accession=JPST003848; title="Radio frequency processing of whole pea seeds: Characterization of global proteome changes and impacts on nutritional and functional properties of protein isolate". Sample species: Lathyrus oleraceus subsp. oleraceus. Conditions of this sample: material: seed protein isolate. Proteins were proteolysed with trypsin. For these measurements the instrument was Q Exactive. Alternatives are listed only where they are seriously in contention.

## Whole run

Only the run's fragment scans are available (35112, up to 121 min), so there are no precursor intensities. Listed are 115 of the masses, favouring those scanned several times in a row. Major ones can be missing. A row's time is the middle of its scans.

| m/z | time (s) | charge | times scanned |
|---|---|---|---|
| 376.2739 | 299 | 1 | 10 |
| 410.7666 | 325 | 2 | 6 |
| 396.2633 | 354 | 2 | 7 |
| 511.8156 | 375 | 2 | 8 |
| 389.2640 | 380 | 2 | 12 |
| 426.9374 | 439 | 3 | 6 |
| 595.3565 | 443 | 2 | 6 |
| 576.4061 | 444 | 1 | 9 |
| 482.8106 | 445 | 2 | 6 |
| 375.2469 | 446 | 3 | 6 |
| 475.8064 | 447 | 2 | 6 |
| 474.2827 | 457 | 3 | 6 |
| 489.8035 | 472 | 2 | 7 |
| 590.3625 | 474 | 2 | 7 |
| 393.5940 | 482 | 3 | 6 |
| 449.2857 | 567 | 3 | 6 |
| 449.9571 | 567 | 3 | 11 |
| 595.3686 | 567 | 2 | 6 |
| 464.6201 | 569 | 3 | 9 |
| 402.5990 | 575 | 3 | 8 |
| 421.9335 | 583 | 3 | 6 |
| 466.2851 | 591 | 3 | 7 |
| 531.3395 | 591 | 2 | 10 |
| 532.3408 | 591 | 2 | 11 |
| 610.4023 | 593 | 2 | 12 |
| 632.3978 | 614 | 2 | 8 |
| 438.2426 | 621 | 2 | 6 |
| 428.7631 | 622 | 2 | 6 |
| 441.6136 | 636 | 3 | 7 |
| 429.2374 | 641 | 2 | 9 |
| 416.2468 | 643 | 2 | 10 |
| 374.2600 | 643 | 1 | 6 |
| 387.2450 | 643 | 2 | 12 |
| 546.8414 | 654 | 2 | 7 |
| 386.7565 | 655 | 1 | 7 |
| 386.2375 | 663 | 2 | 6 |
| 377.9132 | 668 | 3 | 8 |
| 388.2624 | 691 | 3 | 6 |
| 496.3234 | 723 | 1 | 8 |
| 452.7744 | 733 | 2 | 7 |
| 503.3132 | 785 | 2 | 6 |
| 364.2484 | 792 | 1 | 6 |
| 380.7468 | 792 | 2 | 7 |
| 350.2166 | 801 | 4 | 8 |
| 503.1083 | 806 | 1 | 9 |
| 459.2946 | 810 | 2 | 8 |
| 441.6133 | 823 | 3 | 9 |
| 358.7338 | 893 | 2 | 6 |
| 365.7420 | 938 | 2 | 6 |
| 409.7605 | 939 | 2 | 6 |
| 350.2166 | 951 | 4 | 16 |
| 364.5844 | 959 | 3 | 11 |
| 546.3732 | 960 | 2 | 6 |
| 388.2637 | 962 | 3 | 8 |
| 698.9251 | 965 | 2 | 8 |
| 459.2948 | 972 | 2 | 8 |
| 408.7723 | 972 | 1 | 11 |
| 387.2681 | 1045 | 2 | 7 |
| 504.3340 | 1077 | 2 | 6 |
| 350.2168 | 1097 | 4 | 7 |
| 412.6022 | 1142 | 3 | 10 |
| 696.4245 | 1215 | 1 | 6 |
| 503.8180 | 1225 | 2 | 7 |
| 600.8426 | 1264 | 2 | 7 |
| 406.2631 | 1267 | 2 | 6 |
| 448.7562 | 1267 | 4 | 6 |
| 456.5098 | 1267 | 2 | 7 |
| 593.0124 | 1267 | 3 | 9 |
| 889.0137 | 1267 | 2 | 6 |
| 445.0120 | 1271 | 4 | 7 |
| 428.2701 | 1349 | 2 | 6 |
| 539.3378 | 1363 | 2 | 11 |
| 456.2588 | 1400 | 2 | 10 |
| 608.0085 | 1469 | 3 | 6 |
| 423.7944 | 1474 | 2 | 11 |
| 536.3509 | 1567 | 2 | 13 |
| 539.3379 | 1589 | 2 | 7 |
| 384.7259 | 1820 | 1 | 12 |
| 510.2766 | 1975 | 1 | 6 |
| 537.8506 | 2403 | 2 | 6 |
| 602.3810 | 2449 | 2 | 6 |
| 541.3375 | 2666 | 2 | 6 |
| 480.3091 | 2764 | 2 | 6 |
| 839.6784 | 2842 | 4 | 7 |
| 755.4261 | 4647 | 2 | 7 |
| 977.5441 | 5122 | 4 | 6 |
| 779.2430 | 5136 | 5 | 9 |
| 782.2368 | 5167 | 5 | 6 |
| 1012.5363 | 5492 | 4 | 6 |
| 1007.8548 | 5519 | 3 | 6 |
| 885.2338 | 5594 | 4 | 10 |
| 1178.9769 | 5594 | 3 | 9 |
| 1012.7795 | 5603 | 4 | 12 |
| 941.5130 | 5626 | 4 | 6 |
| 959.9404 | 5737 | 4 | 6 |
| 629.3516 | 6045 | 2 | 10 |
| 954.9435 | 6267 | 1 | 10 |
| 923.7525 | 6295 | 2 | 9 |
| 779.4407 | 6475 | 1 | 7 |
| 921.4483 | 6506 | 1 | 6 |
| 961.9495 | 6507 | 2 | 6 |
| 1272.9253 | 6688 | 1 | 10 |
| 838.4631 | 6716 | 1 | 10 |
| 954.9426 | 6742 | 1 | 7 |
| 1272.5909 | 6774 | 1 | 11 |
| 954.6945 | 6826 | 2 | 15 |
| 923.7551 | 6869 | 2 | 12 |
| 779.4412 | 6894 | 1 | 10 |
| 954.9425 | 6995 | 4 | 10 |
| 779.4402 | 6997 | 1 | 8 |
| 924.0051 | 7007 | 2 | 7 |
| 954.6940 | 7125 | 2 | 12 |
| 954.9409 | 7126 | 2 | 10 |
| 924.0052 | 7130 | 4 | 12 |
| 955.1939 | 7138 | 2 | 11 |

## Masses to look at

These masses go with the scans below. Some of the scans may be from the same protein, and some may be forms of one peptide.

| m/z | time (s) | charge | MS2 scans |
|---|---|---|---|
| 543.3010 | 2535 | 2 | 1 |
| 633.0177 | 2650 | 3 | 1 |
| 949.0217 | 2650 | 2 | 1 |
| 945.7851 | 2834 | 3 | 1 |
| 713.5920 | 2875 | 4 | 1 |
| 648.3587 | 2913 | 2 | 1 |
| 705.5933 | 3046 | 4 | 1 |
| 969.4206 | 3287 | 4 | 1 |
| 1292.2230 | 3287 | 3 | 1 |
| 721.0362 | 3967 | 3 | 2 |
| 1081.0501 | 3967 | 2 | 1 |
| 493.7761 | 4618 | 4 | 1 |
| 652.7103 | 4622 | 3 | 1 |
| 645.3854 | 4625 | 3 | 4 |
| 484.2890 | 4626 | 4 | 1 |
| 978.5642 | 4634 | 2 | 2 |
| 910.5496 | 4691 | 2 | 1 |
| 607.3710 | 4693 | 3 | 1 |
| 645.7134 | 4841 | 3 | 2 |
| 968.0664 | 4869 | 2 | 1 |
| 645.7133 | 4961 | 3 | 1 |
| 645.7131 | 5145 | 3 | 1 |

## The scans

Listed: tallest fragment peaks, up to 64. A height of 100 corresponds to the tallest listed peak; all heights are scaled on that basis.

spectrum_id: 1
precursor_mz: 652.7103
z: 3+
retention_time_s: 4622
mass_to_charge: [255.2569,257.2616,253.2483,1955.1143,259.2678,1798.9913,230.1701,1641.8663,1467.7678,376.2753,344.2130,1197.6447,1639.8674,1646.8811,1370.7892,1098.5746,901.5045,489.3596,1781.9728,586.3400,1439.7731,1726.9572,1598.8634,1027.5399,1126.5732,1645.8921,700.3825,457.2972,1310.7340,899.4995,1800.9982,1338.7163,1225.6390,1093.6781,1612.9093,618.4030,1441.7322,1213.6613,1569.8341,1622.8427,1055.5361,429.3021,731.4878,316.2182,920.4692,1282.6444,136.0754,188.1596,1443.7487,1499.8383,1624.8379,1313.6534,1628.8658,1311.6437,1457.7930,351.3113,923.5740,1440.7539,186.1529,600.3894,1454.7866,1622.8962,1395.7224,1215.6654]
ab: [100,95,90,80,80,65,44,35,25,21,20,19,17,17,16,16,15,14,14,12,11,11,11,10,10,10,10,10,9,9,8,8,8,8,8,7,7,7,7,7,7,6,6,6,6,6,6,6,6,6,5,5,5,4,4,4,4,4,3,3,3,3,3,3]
Proposed peptide: none found

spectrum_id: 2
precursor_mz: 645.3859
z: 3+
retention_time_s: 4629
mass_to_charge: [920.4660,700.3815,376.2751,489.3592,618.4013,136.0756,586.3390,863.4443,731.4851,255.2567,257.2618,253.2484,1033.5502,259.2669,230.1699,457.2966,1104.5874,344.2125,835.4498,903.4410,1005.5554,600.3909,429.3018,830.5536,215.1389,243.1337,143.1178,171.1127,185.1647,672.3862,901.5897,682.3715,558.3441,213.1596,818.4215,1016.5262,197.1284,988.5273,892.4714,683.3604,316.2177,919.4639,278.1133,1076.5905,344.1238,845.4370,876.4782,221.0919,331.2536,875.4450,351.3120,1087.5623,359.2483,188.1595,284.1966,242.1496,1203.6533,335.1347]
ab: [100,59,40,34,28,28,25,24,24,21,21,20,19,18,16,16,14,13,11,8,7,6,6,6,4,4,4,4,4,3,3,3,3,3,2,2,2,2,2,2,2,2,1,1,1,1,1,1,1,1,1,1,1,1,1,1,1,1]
Proposed peptide: [TMT6plex]-NIENYGLAVLEIK[TMT6plex], probability 99%
Protein: p54 protein (p54, O49927)
Fragment assignments: 376.28: y1, 489.36: y2, 618.40: y3, 731.49: y4, 830.55: y5, 901.59: y6, 344.21: b1, 457.30: b2, 586.34: b3, 700.38: b4, 863.44: b5, 920.47: b6, 1033.55: b7, 1104.59: b8, 1203.65: b9, 359.25: y1-NH3, 600.39: y3-H2O, 682.37: b4-H2O, 683.36: b4-NH3, 845.44: b5-H2O, 903.44: b6-NH3, 1016.53: b7-NH3, 1087.56: b8-NH3, 316.22: a1, 429.30: a2, 558.34: a3, 672.39: a4, 835.45: a5, 892.47: a6, 1005.56: a7, 1076.59: a8, 143.12: int. GL-CO, 171.11: int. GL, 185.16: int. VL-CO, 213.16: int. VL, 215.14: int. IE-CO, 221.09: int. YG, 242.15: int. GLA, 243.13: int. IE, 278.11: int. NY, 284.20: int. LAV, 335.13: int. NYG, 136.08: imm Y, 230.17: whole tag

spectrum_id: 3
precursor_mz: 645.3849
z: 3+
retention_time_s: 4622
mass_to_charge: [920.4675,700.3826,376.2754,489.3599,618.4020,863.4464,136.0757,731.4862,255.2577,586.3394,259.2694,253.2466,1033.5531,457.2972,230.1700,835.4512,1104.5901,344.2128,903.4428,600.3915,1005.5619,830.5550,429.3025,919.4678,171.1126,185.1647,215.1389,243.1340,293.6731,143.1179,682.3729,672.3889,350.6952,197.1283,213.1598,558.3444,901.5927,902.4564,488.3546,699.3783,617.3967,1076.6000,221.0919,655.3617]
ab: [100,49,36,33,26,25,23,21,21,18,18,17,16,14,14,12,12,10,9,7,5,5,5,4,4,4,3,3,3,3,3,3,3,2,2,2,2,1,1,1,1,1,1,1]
The same precursor as scan 2 and at about the same time. The peaks in common include that scan's b7, b8, y1, y2, y3, y4, y5 and y6.
Proposed peptide: [TMT6plex]-NIENYGLAVLEIK[TMT6plex], probability 99%
Protein: p54 protein (p54, O49927)
Fragment assignments: 376.28: y1, 489.36: y2, 618.40: y3, 731.49: y4, 830.56: y5, 901.59: y6, 344.21: b1, 457.30: b2, 586.34: b3, 700.38: b4, 863.45: b5, 920.47: b6, 1033.55: b7, 1104.59: b8, 600.39: y3-H2O, 682.37: b4-H2O, 902.46: b6-H2O, 903.44: b6-NH3, 429.30: a2, 558.34: a3, 672.39: a4, 835.45: a5, 1005.56: a7, 1076.60: a8, 143.12: int. GL-CO, 171.11: int. GL, 185.16: int. VL-CO, 213.16: int. VL, 215.14: int. IE-CO, 221.09: int. YG, 243.13: int. IE, 136.08: imm Y, 230.17: whole tag

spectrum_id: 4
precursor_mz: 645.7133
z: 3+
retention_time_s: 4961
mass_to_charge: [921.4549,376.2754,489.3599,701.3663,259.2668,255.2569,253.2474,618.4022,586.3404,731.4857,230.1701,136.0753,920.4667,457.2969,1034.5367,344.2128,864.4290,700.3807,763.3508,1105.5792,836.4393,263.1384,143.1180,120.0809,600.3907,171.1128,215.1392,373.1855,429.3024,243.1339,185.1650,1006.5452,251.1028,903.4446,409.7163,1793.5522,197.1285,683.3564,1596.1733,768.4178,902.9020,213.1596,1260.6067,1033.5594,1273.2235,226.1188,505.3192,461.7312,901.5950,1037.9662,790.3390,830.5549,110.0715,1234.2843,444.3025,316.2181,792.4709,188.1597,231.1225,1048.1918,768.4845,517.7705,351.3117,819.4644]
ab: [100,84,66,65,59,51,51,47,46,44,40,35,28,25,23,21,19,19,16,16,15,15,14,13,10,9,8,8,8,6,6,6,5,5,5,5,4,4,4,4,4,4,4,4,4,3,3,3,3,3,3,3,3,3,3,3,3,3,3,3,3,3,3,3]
Against scan 2, this peptide measures about 0.98 Da heavier. Shared peaks include scan 2's b2, b3, y1, y2, y3, y4, y5 and y6. Shifted by that mass: scan 2's b4 to 701.37, b5 to 864.43, b6 to 921.45, b7 to 1034.54, b8 to 1105.58.
Proposed peptide: [TMT6plex]-NIEN[Deamidated]YGLAVLEIK[TMT6plex], probability 98%
Protein: p54 protein (p54, O49927)
Fragment assignments: 376.28: y1, 489.36: y2, 618.40: y3, 731.49: y4, 830.55: y5, 901.60: y6, 344.21: b1, 457.30: b2, 586.34: b3, 701.37: b4, 864.43: b5, 921.45: b6, 1034.54: b7, 1105.58: b8, 600.39: y3-H2O, 683.36: b4-H2O, 903.44: b6-H2O, 316.22: a1, 429.30: a2, 836.44: a5, 1006.55: a7, 143.12: int. GL-CO, 171.11: int. GL, 185.17: int. VL-CO, 213.16: int. VL, 215.14: int. IE-CO, 243.13: int. IE, 136.08: imm Y, 230.17: whole tag

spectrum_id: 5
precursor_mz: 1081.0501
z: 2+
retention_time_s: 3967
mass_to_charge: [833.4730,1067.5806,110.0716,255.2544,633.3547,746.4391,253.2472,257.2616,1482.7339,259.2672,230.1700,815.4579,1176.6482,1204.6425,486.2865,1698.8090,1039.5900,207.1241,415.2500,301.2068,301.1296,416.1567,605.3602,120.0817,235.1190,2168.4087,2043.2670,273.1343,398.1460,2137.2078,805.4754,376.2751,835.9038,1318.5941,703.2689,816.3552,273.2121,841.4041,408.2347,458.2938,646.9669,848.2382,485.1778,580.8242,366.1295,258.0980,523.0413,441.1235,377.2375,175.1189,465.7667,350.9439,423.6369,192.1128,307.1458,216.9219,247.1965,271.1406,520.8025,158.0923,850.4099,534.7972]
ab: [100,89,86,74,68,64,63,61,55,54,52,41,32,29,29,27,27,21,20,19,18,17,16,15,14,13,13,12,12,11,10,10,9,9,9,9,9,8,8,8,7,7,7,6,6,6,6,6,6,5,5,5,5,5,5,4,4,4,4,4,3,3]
Proposed peptide: [TMT6plex]-ANAFLSPHHYDSEAILF, probability 99%
Protein: p54 protein (p54, O49927)
Fragment assignments: 301.21: b1, 415.25: b2, 486.29: b3, 633.35: b4, 746.44: b5, 833.47: b6, 1067.58: b8, 1204.64: b9, 1482.73: b11, 1698.81: b13, 815.46: b6-H2O, 273.21: a1, 458.29: a3, 605.36: a4, 805.48: a6, 1039.59: a8, 1176.65: a9, 207.12: int. PH-CO, 235.12: int. PH, 273.13: int. HY-CO, 301.13: int. HY, 366.13: int. YDS, 416.16: int. HYD, 110.07: imm H, 120.08: imm F, 230.17: whole tag

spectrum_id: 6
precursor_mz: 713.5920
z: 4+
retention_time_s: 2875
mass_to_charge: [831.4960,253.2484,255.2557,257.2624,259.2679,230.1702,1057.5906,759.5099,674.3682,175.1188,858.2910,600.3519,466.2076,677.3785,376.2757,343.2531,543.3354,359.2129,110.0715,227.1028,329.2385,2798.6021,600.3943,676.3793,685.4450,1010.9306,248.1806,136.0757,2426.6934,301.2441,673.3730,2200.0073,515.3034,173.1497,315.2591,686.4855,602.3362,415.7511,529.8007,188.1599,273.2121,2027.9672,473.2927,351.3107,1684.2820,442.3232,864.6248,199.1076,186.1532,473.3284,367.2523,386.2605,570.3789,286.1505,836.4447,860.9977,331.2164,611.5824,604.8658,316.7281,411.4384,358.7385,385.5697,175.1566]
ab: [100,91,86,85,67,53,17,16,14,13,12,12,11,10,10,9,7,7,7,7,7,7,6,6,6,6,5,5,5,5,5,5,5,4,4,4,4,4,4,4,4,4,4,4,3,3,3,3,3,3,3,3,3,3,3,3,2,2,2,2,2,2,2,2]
Proposed peptide: [+229.1629]-EK[+229.1629]DPELTTC[+45.9877]K[+229.1629]DQC[+45.9877]DM[+31.9898]QR, probability 40%
Protein: p54 protein (p54, O49927), if the peptide is right
Fragment assignments: 175.12: y1, 466.21: y3, 858.29: y6, 1010.93: y14^2, 359.21: b1, 358.74: b2^2, 831.50: b3, 1057.59: b5, 286.15: y2-NH3, 331.22: a1, 230.17: whole tag

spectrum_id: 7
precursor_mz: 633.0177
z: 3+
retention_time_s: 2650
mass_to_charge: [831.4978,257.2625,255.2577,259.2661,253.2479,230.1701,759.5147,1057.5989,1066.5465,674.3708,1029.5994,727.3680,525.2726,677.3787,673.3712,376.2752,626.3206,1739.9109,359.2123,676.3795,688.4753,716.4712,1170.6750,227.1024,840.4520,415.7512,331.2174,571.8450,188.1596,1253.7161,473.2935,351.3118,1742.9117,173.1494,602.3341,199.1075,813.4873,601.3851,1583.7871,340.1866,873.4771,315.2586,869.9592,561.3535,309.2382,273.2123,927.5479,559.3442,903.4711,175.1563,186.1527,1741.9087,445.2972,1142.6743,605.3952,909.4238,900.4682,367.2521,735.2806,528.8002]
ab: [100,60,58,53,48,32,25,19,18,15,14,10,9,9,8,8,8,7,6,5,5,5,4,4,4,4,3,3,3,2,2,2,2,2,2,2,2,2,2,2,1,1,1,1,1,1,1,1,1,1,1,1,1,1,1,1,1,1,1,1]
Proposed peptide: [+229.1629]-EK[+229.1629]DPELTTC[+45.9877]K[+229.1629], probability 90%
Protein: p54 protein (p54, O49927)
Fragment assignments: 376.28: y1, 525.27: y2, 626.32: y3, 727.37: y4, 840.45: y5, 1066.55: y7, 359.21: b1, 716.47: b2, 831.50: b3, 1057.60: b5, 1170.68: b6, 813.49: b3-H2O, 1253.72: b7-H2O, 331.22: a1, 688.48: a2, 1029.60: a5, 1142.67: a6, 340.19: int. PEL, 230.17: whole tag

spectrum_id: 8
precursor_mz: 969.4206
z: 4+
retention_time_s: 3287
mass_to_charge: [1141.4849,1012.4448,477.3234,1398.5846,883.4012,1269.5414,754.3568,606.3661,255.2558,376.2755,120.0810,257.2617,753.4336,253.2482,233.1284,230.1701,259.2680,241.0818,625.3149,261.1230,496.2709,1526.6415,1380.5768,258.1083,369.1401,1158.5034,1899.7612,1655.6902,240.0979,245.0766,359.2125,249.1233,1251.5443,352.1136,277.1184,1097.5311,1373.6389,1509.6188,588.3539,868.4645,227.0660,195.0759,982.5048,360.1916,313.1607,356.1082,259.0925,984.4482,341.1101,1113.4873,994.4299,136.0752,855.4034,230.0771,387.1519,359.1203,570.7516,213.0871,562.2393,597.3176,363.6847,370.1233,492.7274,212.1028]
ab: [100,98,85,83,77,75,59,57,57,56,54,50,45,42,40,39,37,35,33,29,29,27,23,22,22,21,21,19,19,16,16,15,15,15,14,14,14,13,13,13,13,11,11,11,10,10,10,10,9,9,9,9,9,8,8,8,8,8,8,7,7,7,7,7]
Proposed peptide: [TMT6plex]-EHEEEEEQEQEEDENPYVFEDNDFETK[TMT6plex], probability 99%
Protein: p54 protein (p54, O49927)
Fragment assignments: 376.28: y1, 477.32: y2, 606.37: y3, 753.43: y4, 868.46: y5, 982.50: y6, 1097.53: y7, 1373.64: y9, 359.21: b1, 496.27: b2, 625.31: b3, 313.16: b3^2, 754.36: b4, 883.40: b5, 1012.44: b6, 1141.48: b7, 1269.54: b8, 1398.58: b9, 1526.64: b10, 1655.69: b11, 1899.76: b13, 588.35: y3-H2O, 994.43: b6-H2O, 562.24: b7-H2O^2, 1380.58: b9-H2O, 1509.62: b10-NH3, 597.32: a3, 855.40: a5, 984.45: a6, 1113.49: a7, 212.10: int. NP, 227.07: int. ED-H2O, 230.08: int. DN, 233.13: int. PY-CO, 240.10: int. EQ-H2O, 241.08: int. EE-H2O, 245.08: int. ED, 249.12: int. FE-CO, 258.11: int. EQ, 259.09: int. EE, 261.12: int. PY, 277.12: int. FE, 341.11: int. DEN-H2O, 359.12: int. DEN, 360.19: int. PYV, 369.14: int. EEQ-H2O, 387.15: int. EEQ, 120.08: imm F, 136.08: imm Y, 230.17: whole tag

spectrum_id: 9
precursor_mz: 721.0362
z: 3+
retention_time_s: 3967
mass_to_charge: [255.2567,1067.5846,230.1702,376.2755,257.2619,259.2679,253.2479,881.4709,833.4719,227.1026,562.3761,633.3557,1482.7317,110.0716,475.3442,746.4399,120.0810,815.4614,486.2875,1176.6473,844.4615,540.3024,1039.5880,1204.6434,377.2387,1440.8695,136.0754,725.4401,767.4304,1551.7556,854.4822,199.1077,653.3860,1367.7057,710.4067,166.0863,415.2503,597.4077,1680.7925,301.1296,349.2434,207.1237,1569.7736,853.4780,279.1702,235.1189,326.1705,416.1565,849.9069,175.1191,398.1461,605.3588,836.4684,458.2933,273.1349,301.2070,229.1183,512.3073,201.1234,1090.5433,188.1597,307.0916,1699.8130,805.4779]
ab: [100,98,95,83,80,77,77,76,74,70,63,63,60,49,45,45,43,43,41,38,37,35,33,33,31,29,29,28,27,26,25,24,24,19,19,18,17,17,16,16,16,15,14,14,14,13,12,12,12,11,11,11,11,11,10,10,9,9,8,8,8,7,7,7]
The same neutral mass as scan 5, at another charge and at about the same time. Shared peaks include that scan's b2, b3, b4, b5, b6, b8, b9 and b11.
Proposed peptide: [TMT6plex]-ANAFLSPHHYDSEAILF, probability 99%
Protein: p54 protein (p54, O49927)
Fragment assignments: 166.09: y1, 279.17: y2, 301.21: b1, 415.25: b2, 486.29: b3, 633.36: b4, 746.44: b5, 833.47: b6, 1067.58: b8, 1204.64: b9, 1367.71: b10, 1482.73: b11, 1569.77: b12, 849.91: b13^2, 815.46: b6-H2O, 1551.76: b12-H2O, 1680.79: b13-H2O, 458.29: a3, 605.36: a4, 805.48: a6, 1039.59: a8, 1176.65: a9, 416.16: int. HYD, 110.07: imm H, 120.08: imm F, 136.08: imm Y, 230.17: whole tag

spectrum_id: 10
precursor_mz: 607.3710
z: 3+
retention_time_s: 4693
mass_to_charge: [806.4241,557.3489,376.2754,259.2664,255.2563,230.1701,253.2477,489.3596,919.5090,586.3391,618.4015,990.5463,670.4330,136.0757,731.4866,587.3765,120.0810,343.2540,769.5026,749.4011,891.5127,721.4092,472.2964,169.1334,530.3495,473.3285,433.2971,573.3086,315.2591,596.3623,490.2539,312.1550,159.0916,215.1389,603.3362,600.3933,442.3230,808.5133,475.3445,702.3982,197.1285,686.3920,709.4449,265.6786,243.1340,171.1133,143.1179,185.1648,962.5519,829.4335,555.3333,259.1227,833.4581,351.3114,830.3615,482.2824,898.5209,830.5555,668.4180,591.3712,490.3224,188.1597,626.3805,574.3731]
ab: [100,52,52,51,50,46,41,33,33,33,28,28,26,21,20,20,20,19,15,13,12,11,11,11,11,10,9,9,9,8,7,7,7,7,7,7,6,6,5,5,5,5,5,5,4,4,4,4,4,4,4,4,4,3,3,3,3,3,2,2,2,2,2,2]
Relative to scan 3, the neutral mass is about 114.04 Da lighter. Shared peaks include that scan's y1, y2, y3, y4 and y5. Moved by the same mass: scan 3's b2 to 343.25 (b1 here), b3 to 472.30 (b2 here), b4 to 586.34 (b3 here), b5 to 749.40 (b4 here), b6 to 806.42 (b5 here).
Proposed peptide: [TMT6plex]-IENYGLAVLEIK[TMT6plex], probability 99%
Protein: p54 protein (p54, O49927)
Fragment assignments: 376.28: y1, 489.36: y2, 618.40: y3, 731.49: y4, 830.56: y5, 343.25: b1, 472.30: b2, 586.34: b3, 749.40: b4, 806.42: b5, 919.51: b6, 990.55: b7, 600.39: y3-H2O, 315.26: a1, 721.41: a4, 891.51: a6, 962.55: a7, 143.12: int. GL-CO, 171.11: int. GL, 215.14: int. LE-CO, 243.13: int. LE, 136.08: imm Y, 230.17: whole tag

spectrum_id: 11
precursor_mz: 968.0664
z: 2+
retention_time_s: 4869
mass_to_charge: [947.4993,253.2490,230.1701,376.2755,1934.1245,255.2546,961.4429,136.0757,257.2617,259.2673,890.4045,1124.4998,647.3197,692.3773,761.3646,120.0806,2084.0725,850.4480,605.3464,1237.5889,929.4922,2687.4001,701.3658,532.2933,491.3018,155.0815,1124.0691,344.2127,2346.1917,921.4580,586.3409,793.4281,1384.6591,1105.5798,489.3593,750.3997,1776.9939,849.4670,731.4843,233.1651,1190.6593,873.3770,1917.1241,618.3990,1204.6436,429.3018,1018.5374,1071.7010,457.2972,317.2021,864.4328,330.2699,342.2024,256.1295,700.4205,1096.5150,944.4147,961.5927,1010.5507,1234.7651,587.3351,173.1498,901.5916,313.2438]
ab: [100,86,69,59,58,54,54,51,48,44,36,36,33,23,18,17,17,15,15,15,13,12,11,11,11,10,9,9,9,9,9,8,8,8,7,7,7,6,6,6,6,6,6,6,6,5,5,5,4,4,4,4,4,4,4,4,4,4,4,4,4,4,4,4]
Same neutral mass as scan 4, in a different charge state, but 2 min earlier. Recurring here: that scan's b5, b6, b8, y1, y2, y3, y4 and y6.
Proposed peptide: [TMT6plex]-NIEN[Deamidated]YGLAVLEIK[TMT6plex], probability 99%
Protein: p54 protein (p54, O49927)
Fragment assignments: 376.28: y1, 489.36: y2, 618.40: y3, 731.48: y4, 901.59: y6, 1071.70: y8, 1234.77: y9, 344.21: b1, 457.30: b2, 586.34: b3, 701.37: b4, 864.43: b5, 921.46: b6, 1105.58: b8, 1204.64: b9, 429.30: a2, 136.08: imm Y, 230.17: whole tag

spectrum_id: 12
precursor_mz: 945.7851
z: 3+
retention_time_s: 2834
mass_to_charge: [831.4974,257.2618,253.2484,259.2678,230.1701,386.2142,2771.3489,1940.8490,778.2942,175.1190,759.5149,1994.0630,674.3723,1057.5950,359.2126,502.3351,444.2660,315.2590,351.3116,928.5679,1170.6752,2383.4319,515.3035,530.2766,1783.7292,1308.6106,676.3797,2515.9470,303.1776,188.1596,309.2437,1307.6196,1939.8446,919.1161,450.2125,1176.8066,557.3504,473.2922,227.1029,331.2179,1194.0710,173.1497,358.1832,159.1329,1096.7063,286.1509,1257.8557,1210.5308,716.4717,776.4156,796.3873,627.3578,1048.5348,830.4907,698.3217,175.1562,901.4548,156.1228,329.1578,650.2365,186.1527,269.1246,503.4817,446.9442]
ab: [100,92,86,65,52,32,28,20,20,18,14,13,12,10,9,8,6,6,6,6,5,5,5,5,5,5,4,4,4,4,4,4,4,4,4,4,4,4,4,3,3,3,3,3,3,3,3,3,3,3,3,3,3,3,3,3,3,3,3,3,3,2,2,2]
Relative to scan 7, the neutral mass is about 938.30 Da heavier. Recurring here: that scan's b1, b2, b3, b5 and b6.
Proposed peptide: [+229.1629]-EK[+229.1629]DPELTTC[+45.9877]K[+229.1629]DQC[+45.9877]DM[+15.9949]QR, probability 90%
Protein: p54 protein (p54, O49927)
Fragment assignments: 175.12: y1, 303.18: y2, 450.21: y3, 359.21: b1, 716.47: b2, 831.50: b3, 1057.60: b5, 1170.68: b6, 1994.06: b11, 286.15: y2-NH3, 386.21: y3-CH4SO, 650.24: y5-CH4SO, 778.29: y6-CH4SO, 1940.85: y14-CH4SO, 627.36: b7-H2O^2, 331.22: a1, 230.17: whole tag

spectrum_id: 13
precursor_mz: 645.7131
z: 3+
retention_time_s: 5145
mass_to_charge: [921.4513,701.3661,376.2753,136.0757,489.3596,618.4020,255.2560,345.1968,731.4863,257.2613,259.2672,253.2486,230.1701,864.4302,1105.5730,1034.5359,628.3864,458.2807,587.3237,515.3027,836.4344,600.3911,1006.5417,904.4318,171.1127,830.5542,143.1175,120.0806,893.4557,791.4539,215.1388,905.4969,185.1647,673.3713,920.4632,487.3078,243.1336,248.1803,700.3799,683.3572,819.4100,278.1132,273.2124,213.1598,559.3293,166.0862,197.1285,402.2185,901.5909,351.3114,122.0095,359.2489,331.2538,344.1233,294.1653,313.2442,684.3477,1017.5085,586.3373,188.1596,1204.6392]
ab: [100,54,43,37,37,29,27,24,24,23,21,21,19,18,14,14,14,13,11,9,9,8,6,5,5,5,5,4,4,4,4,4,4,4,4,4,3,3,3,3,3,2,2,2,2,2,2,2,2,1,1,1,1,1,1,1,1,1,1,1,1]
Same precursor as scan 4, but 3 min later. A modification may sit on another residue here, which would move the fragments between the two sites. The peaks in common include that scan's b7, b8, y1, y2, y3, y4, y5 and y6.
Proposed peptide: [TMT6plex]-N[Deamidated]IENYGLAVLEIK[TMT6plex], probability 99%
Protein: p54 protein (p54, O49927)
Fragment assignments: 376.28: y1, 489.36: y2, 618.40: y3, 731.49: y4, 830.55: y5, 901.59: y6, 345.20: b1, 458.28: b2, 587.32: b3, 701.37: b4, 864.43: b5, 921.45: b6, 1034.54: b7, 1105.57: b8, 1204.64: b9, 359.25: y1-NH3, 600.39: y3-H2O, 683.36: b4-H2O, 904.43: b6-NH3, 1017.51: b7-NH3, 559.33: a3, 673.37: a4, 836.43: a5, 893.46: a6, 1006.54: a7, 143.12: int. GL-CO, 171.11: int. GL, 185.16: int. VL-CO, 213.16: int. VL, 215.14: int. IE-CO, 243.13: int. IE, 278.11: int. NY, 136.08: imm Y, 230.17: whole tag

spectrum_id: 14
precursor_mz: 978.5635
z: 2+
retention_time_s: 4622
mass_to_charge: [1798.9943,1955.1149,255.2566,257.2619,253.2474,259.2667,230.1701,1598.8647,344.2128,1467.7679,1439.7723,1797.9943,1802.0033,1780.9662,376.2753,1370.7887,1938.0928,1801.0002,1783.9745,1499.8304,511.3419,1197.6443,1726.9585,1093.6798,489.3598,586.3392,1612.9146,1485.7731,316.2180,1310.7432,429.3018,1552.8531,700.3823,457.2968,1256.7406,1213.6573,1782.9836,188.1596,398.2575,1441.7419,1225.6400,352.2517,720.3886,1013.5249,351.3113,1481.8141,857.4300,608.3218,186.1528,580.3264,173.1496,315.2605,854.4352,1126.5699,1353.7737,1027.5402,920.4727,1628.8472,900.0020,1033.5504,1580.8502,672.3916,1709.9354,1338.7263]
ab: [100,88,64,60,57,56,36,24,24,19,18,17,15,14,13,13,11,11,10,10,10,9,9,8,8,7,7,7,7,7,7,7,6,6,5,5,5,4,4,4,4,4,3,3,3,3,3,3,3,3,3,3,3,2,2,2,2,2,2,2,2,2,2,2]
Proposed peptide: not identified

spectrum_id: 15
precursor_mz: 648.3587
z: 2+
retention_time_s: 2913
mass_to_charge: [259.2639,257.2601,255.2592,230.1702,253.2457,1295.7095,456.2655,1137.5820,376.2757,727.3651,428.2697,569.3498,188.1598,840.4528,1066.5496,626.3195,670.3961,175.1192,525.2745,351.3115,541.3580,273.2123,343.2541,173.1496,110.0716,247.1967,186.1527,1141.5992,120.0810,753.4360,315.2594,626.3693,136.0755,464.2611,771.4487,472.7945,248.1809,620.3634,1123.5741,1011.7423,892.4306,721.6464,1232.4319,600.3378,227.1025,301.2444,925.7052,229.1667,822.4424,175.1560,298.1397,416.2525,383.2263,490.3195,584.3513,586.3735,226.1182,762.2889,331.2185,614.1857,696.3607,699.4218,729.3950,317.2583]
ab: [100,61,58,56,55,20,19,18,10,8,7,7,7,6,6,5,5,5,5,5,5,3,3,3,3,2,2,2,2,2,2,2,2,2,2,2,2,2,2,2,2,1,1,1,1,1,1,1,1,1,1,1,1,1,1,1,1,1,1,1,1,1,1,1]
Relative to scan 7, the neutral mass is about 601.33 Da lighter. The peaks in common include that scan's y1, y2, y3, y4 and y5. Shifted by that mass: scan 7's b5 to 456.27 (b2 here), b6 to 569.35 (b3 here).
Proposed peptide: [+229.1629]-PELTTC[+45.9877]K[+229.1629], probability 80%
Protein: p54 protein (p54, O49927), if the peptide is right
Fragment assignments: 376.28: y1, 525.27: y2, 626.32: y3, 727.37: y4, 840.45: y5, 456.27: b2, 569.35: b3, 670.40: b4, 771.45: b5, 822.44: y5-H2O, 753.44: b5-H2O, 428.27: a2, 541.36: a3, 1295.71: precursor, 230.17: whole tag

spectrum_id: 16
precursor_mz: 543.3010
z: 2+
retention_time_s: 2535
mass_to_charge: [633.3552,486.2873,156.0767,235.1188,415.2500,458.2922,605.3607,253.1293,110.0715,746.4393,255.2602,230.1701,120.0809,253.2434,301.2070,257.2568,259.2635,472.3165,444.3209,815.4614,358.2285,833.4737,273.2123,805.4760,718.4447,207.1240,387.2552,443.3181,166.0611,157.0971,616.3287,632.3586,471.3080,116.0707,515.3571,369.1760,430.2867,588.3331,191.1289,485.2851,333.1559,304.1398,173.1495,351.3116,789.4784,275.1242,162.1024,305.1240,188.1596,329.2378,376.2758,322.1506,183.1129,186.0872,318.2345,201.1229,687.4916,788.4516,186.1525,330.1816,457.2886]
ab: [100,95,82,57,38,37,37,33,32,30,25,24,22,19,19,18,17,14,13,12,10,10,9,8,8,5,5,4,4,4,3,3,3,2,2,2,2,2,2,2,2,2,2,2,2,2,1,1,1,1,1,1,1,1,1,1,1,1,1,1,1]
Against scan 5, this peptide measures about 1075.50 Da lighter. The peaks in common include scan 5's b1, b2, b3, b4, b5 and b6.
Proposed peptide: [TMT6plex]-ANAFLSPH, probability 99%
Protein: p54 protein (p54, O49927)
Fragment assignments: 156.08: y1, 253.13: y2, 301.21: b1, 415.25: b2, 486.29: b3, 633.36: b4, 746.44: b5, 833.47: b6, 235.12: y2-H2O, 322.15: y3-H2O, 616.33: b4-NH3, 815.46: b6-H2O, 273.21: a1, 387.26: a2, 458.29: a3, 605.36: a4, 718.44: a5, 805.48: a6, 183.11: int. LS-H2O, 186.09: int. NA, 201.12: int. LS, 333.16: int. NAF, 110.07: imm H, 120.08: imm F, 230.17: whole tag

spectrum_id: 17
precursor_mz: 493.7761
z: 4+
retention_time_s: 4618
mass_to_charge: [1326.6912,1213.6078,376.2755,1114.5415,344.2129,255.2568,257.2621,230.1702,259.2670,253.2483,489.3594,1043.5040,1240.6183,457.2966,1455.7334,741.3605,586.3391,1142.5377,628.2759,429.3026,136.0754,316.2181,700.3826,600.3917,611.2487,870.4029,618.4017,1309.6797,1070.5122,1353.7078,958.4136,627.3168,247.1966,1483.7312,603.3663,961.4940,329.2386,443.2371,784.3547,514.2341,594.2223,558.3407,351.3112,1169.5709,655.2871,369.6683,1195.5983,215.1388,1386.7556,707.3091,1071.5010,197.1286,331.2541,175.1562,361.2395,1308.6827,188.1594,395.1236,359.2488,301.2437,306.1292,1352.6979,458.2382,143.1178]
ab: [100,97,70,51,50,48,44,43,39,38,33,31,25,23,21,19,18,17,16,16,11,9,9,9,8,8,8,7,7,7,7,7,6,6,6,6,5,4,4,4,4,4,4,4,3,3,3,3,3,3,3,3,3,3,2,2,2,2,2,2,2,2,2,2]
Proposed peptide: unidentified

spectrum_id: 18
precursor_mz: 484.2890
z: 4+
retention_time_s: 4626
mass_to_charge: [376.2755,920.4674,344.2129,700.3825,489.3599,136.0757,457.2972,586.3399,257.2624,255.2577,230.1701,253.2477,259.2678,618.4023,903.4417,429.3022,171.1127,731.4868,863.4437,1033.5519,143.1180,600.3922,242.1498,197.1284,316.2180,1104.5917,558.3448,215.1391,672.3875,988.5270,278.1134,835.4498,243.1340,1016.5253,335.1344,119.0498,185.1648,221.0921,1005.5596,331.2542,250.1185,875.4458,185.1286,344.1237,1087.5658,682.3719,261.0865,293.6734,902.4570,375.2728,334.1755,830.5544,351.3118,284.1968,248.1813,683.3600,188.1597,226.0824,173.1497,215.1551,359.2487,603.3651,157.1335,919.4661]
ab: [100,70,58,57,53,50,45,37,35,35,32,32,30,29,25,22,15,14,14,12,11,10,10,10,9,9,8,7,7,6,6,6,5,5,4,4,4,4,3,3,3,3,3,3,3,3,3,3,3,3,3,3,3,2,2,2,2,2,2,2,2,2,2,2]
The same neutral mass as scan 3, at another charge and at about the same time. Recurring here: scan 3's b6, b7, b8, y1, y2, y3, y4 and y5.
Proposed peptide: [TMT6plex]-NIENYGLAVLEIK[TMT6plex], probability 99%
Protein: p54 protein (p54, O49927)
Fragment assignments: 376.28: y1, 489.36: y2, 618.40: y3, 731.49: y4, 830.55: y5, 344.21: b1, 457.30: b2, 586.34: b3, 700.38: b4, 863.44: b5, 920.47: b6, 1033.55: b7, 1104.59: b8, 359.25: y1-NH3, 600.39: y3-H2O, 682.37: b4-H2O, 683.36: b4-NH3, 902.46: b6-H2O, 903.44: b6-NH3, 1016.53: b7-NH3, 1087.57: b8-NH3, 316.22: a1, 429.30: a2, 558.34: a3, 672.39: a4, 835.45: a5, 1005.56: a7, 143.12: int. GL-CO, 157.13: int. LA-CO, 171.11: int. GL, 185.13: int. LA, 215.14: int. IE-CO, 221.09: int. YG, 242.15: int. GLA, 243.13: int. IE, 250.12: int. NY-CO, 278.11: int. NY, 284.20: int. LAV, 334.18: int. YGL, 335.13: int. NYG, 136.08: imm Y, 230.17: whole tag

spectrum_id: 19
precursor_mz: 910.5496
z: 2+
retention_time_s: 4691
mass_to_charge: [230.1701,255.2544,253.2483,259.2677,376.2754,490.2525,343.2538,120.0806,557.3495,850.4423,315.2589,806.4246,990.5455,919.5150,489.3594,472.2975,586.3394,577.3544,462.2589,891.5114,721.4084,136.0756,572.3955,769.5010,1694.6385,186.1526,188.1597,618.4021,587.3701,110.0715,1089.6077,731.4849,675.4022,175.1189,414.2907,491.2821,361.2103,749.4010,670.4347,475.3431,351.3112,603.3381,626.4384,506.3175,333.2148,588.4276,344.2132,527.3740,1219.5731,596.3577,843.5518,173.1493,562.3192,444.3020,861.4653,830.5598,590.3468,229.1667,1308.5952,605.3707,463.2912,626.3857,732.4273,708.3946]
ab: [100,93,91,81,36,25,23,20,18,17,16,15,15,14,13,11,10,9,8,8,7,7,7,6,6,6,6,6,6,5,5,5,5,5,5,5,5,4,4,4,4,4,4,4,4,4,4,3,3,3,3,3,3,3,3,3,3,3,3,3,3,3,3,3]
Same neutral mass as scan 10, at another charge and at about the same time. The peaks in common include that scan's b5, b6, b7, y1, y2, y3, y4 and y5.
Proposed peptide: [TMT6plex]-IENYGLAVLEIK[TMT6plex], probability 99%
Protein: p54 protein (p54, O49927)
Fragment assignments: 376.28: y1, 489.36: y2, 618.40: y3, 731.48: y4, 830.56: y5, 343.25: b1, 472.30: b2, 586.34: b3, 749.40: b4, 806.42: b5, 919.52: b6, 990.55: b7, 1089.61: b8, 315.26: a1, 444.30: a2, 721.41: a4, 891.51: a6, 136.08: imm Y, 230.17: whole tag

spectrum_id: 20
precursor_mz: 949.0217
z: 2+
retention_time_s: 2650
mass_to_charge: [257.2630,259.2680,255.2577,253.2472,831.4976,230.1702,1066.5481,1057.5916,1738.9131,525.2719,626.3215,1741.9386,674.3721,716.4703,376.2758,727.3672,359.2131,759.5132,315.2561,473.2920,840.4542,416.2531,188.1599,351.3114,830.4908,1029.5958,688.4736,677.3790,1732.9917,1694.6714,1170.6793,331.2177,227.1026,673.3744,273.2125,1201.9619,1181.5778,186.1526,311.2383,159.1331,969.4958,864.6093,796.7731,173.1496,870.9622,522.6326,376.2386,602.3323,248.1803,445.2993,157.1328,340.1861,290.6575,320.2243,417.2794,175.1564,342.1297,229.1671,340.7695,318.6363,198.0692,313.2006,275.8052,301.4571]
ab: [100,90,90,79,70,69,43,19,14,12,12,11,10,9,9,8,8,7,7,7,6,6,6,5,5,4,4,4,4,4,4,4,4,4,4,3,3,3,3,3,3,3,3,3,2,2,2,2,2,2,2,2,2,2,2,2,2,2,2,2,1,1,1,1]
The same neutral mass as scan 7, at another charge and at about the same time. Shared peaks include scan 7's b5, b6, y1, y2, y3, y4, y5 and y7.
Proposed peptide: [+229.1629]-EK[+229.1629]DPELTTC[+45.9877]K[+229.1629], probability 90%
Protein: p54 protein (p54, O49927)
Fragment assignments: 376.28: y1, 525.27: y2, 626.32: y3, 727.37: y4, 840.45: y5, 969.50: y6, 1066.55: y7, 1181.58: y8, 359.21: b1, 716.47: b2, 831.50: b3, 1057.59: b5, 1170.68: b6, 331.22: a1, 688.47: a2, 1029.60: a5, 340.19: int. PEL, 342.13: int. DPE, 230.17: whole tag

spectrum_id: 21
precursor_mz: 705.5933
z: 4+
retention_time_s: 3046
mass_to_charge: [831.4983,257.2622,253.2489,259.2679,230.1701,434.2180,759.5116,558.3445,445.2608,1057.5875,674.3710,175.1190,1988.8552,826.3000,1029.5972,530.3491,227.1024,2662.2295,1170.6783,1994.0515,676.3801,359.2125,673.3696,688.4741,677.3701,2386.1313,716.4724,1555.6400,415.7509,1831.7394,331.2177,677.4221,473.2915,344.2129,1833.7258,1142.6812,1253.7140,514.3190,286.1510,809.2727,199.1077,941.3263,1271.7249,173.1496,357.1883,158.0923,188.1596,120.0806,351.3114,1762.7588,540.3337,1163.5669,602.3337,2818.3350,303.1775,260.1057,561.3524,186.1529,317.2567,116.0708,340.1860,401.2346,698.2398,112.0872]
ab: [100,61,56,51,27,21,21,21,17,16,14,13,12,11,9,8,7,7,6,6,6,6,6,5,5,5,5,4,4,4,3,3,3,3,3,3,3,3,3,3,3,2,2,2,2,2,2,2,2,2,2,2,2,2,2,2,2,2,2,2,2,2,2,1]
Compared with scan 12, this peptide measures about 15.99 Da lighter. The peaks in common include scan 12's b1, b2, b3, b5, b6, b11, y1 and y2. Moved by the same mass: that scan's y3 to 434.22.
Proposed peptide: [+229.1629]-EK[+229.1629]DPELTTC[+45.9877]K[+229.1629]DQC[+45.9877]DMQR, probability 90%
Protein: p54 protein (p54, O49927)
Fragment assignments: 175.12: y1, 303.18: y2, 434.22: y3, 698.24: y5, 826.30: y6, 941.33: y7, 1762.76: y12, 1988.86: y14, 359.21: b1, 716.47: b2, 831.50: b3, 1057.59: b5, 1170.68: b6, 1271.72: b7, 1994.05: b11, 2386.13: b14, 158.09: y1-NH3, 286.15: y2-NH3, 809.27: y6-NH3, 1253.71: b7-H2O, 331.22: a1, 688.47: a2, 1029.60: a5, 1142.68: a6, 340.19: int. PEL, 112.09: imm R-NH3, 230.17: whole tag

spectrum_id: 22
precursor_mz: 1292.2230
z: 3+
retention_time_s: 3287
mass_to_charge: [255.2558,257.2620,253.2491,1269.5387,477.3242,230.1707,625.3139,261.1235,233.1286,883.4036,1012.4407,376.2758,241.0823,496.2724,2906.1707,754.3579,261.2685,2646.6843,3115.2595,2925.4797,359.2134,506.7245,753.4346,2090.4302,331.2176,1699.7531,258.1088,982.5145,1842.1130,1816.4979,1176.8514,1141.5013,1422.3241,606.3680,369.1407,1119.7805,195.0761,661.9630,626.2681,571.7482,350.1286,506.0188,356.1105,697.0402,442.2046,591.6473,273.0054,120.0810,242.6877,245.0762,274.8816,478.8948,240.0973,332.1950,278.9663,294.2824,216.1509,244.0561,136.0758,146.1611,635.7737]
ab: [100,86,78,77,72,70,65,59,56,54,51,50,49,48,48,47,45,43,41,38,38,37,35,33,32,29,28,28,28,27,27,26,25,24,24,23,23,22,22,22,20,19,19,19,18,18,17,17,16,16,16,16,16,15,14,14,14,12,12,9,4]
Same neutral mass as scan 8, at another charge and at about the same time. The peaks in common include scan 8's b5, b6, b8, y1, y2, y3, y4 and y6.
Proposed peptide: [TMT6plex]-EHEEEEEQEQEEDENPYVFEDNDFETK[TMT6plex], probability 99%
Protein: p54 protein (p54, O49927)
Fragment assignments: 376.28: y1, 477.32: y2, 606.37: y3, 753.43: y4, 982.51: y6, 359.21: b1, 496.27: b2, 625.31: b3, 754.36: b4, 883.40: b5, 442.20: b5^2, 1012.44: b6, 506.72: b6^2, 1269.54: b8, 626.27: b8-H2O^2, 331.22: a1, 120.08: imm F, 136.08: imm Y, 230.17: whole tag

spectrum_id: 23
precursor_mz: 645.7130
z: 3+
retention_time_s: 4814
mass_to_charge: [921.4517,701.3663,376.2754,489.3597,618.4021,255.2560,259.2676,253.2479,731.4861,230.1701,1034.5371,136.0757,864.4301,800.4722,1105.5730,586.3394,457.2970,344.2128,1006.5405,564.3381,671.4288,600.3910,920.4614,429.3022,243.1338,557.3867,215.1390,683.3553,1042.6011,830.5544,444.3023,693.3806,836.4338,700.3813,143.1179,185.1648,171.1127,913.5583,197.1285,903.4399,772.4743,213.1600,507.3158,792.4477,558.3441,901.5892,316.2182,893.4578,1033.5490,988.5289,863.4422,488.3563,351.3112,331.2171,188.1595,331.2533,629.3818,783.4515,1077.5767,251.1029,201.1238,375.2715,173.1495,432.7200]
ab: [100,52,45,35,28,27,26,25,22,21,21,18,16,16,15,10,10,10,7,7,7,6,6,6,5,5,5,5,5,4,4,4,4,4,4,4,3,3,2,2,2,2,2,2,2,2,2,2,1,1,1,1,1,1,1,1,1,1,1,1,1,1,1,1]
The same precursor as scan 13, but 6 min earlier. A modification may sit on another residue here, which would move the fragments between the two sites. The peaks in common include that scan's b7, b8, y1, y2, y3, y4, y5 and y6.
Proposed peptide: [TMT6plex]-NIEN[Deamidated]YGLAVLEIK[TMT6plex], probability 99%
Protein: p54 protein (p54, O49927)
Fragment assignments: 376.28: y1, 489.36: y2, 618.40: y3, 731.49: y4, 830.55: y5, 901.59: y6, 344.21: b1, 457.30: b2, 586.34: b3, 701.37: b4, 864.43: b5, 921.45: b6, 1034.54: b7, 1105.57: b8, 600.39: y3-H2O, 683.36: b4-H2O, 903.44: b6-H2O, 316.22: a1, 429.30: a2, 558.34: a3, 836.43: a5, 893.46: a6, 1006.54: a7, 1077.58: a8, 143.12: int. GL-CO, 171.11: int. GL, 185.16: int. VL-CO, 213.16: int. VL, 215.14: int. IE-CO, 243.13: int. IE, 136.08: imm Y, 230.17: whole tag

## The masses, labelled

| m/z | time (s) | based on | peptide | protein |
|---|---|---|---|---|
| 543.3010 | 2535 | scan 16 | [TMT6plex]-ANAFLSPH | p54 |
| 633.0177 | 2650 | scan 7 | [+229.1629]-EK[+229.1629]DPELTTC[+45.9877]K[+229.1629] | p54 |
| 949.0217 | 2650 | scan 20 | [+229.1629]-EK[+229.1629]DPELTTC[+45.9877]K[+229.1629] | p54 |
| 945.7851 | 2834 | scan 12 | [+229.1629]-EK[+229.1629]DPELTTC[+45.9877]K[+229.1629]DQC[+45.9877]DM[+15.9949]QR | p54 |
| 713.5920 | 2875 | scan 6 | [+229.1629]-EK[+229.1629]DPELTTC[+45.9877]K[+229.1629]DQC[+45.9877]DM[+31.9898]QR (only a guess) | p54, if the peptide is right |
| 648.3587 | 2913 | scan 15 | [+229.1629]-PELTTC[+45.9877]K[+229.1629] (uncertain) | p54, if the peptide is right |
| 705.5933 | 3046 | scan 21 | [+229.1629]-EK[+229.1629]DPELTTC[+45.9877]K[+229.1629]DQC[+45.9877]DMQR | p54 |
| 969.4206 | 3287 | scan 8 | [TMT6plex]-EHEEEEEQEQEEDENPYVFEDNDFETK[TMT6plex] | p54 |
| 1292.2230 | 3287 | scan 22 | [TMT6plex]-EHEEEEEQEQEEDENPYVFEDNDFETK[TMT6plex] | p54 |
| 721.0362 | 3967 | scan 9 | [TMT6plex]-ANAFLSPHHYDSEAILF | p54 |
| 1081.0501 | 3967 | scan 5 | [TMT6plex]-ANAFLSPHHYDSEAILF | p54 |
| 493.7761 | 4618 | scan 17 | unassigned | - |
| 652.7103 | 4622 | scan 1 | unassigned | - |
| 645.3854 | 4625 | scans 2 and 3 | [TMT6plex]-NIENYGLAVLEIK[TMT6plex] | p54 |
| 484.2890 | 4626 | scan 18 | [TMT6plex]-NIENYGLAVLEIK[TMT6plex] | p54 |
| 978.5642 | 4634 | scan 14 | unassigned | - |
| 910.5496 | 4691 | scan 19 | [TMT6plex]-IENYGLAVLEIK[TMT6plex] | p54 |
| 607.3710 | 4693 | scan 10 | [TMT6plex]-IENYGLAVLEIK[TMT6plex] | p54 |
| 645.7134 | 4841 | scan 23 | [TMT6plex]-NIEN[Deamidated]YGLAVLEIK[TMT6plex] | p54 |
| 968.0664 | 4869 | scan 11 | [TMT6plex]-NIEN[Deamidated]YGLAVLEIK[TMT6plex] | p54 |
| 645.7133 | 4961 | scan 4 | [TMT6plex]-NIEN[Deamidated]YGLAVLEIK[TMT6plex] | p54 |
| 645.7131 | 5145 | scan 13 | [TMT6plex]-N[Deamidated]IENYGLAVLEIK[TMT6plex] | p54 |

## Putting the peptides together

- Scans 2, 3, 4, 5, 7, 8, 9, 10, 11, 12, 13, 16, 18, 19, 20, 21, 22 and 23: 7 peptides of p54 protein (p54, O49927). These scans cover residues 30-46, 75-101 and 124-153 of its 483 residues. Scans 6 and 15 may belong here too.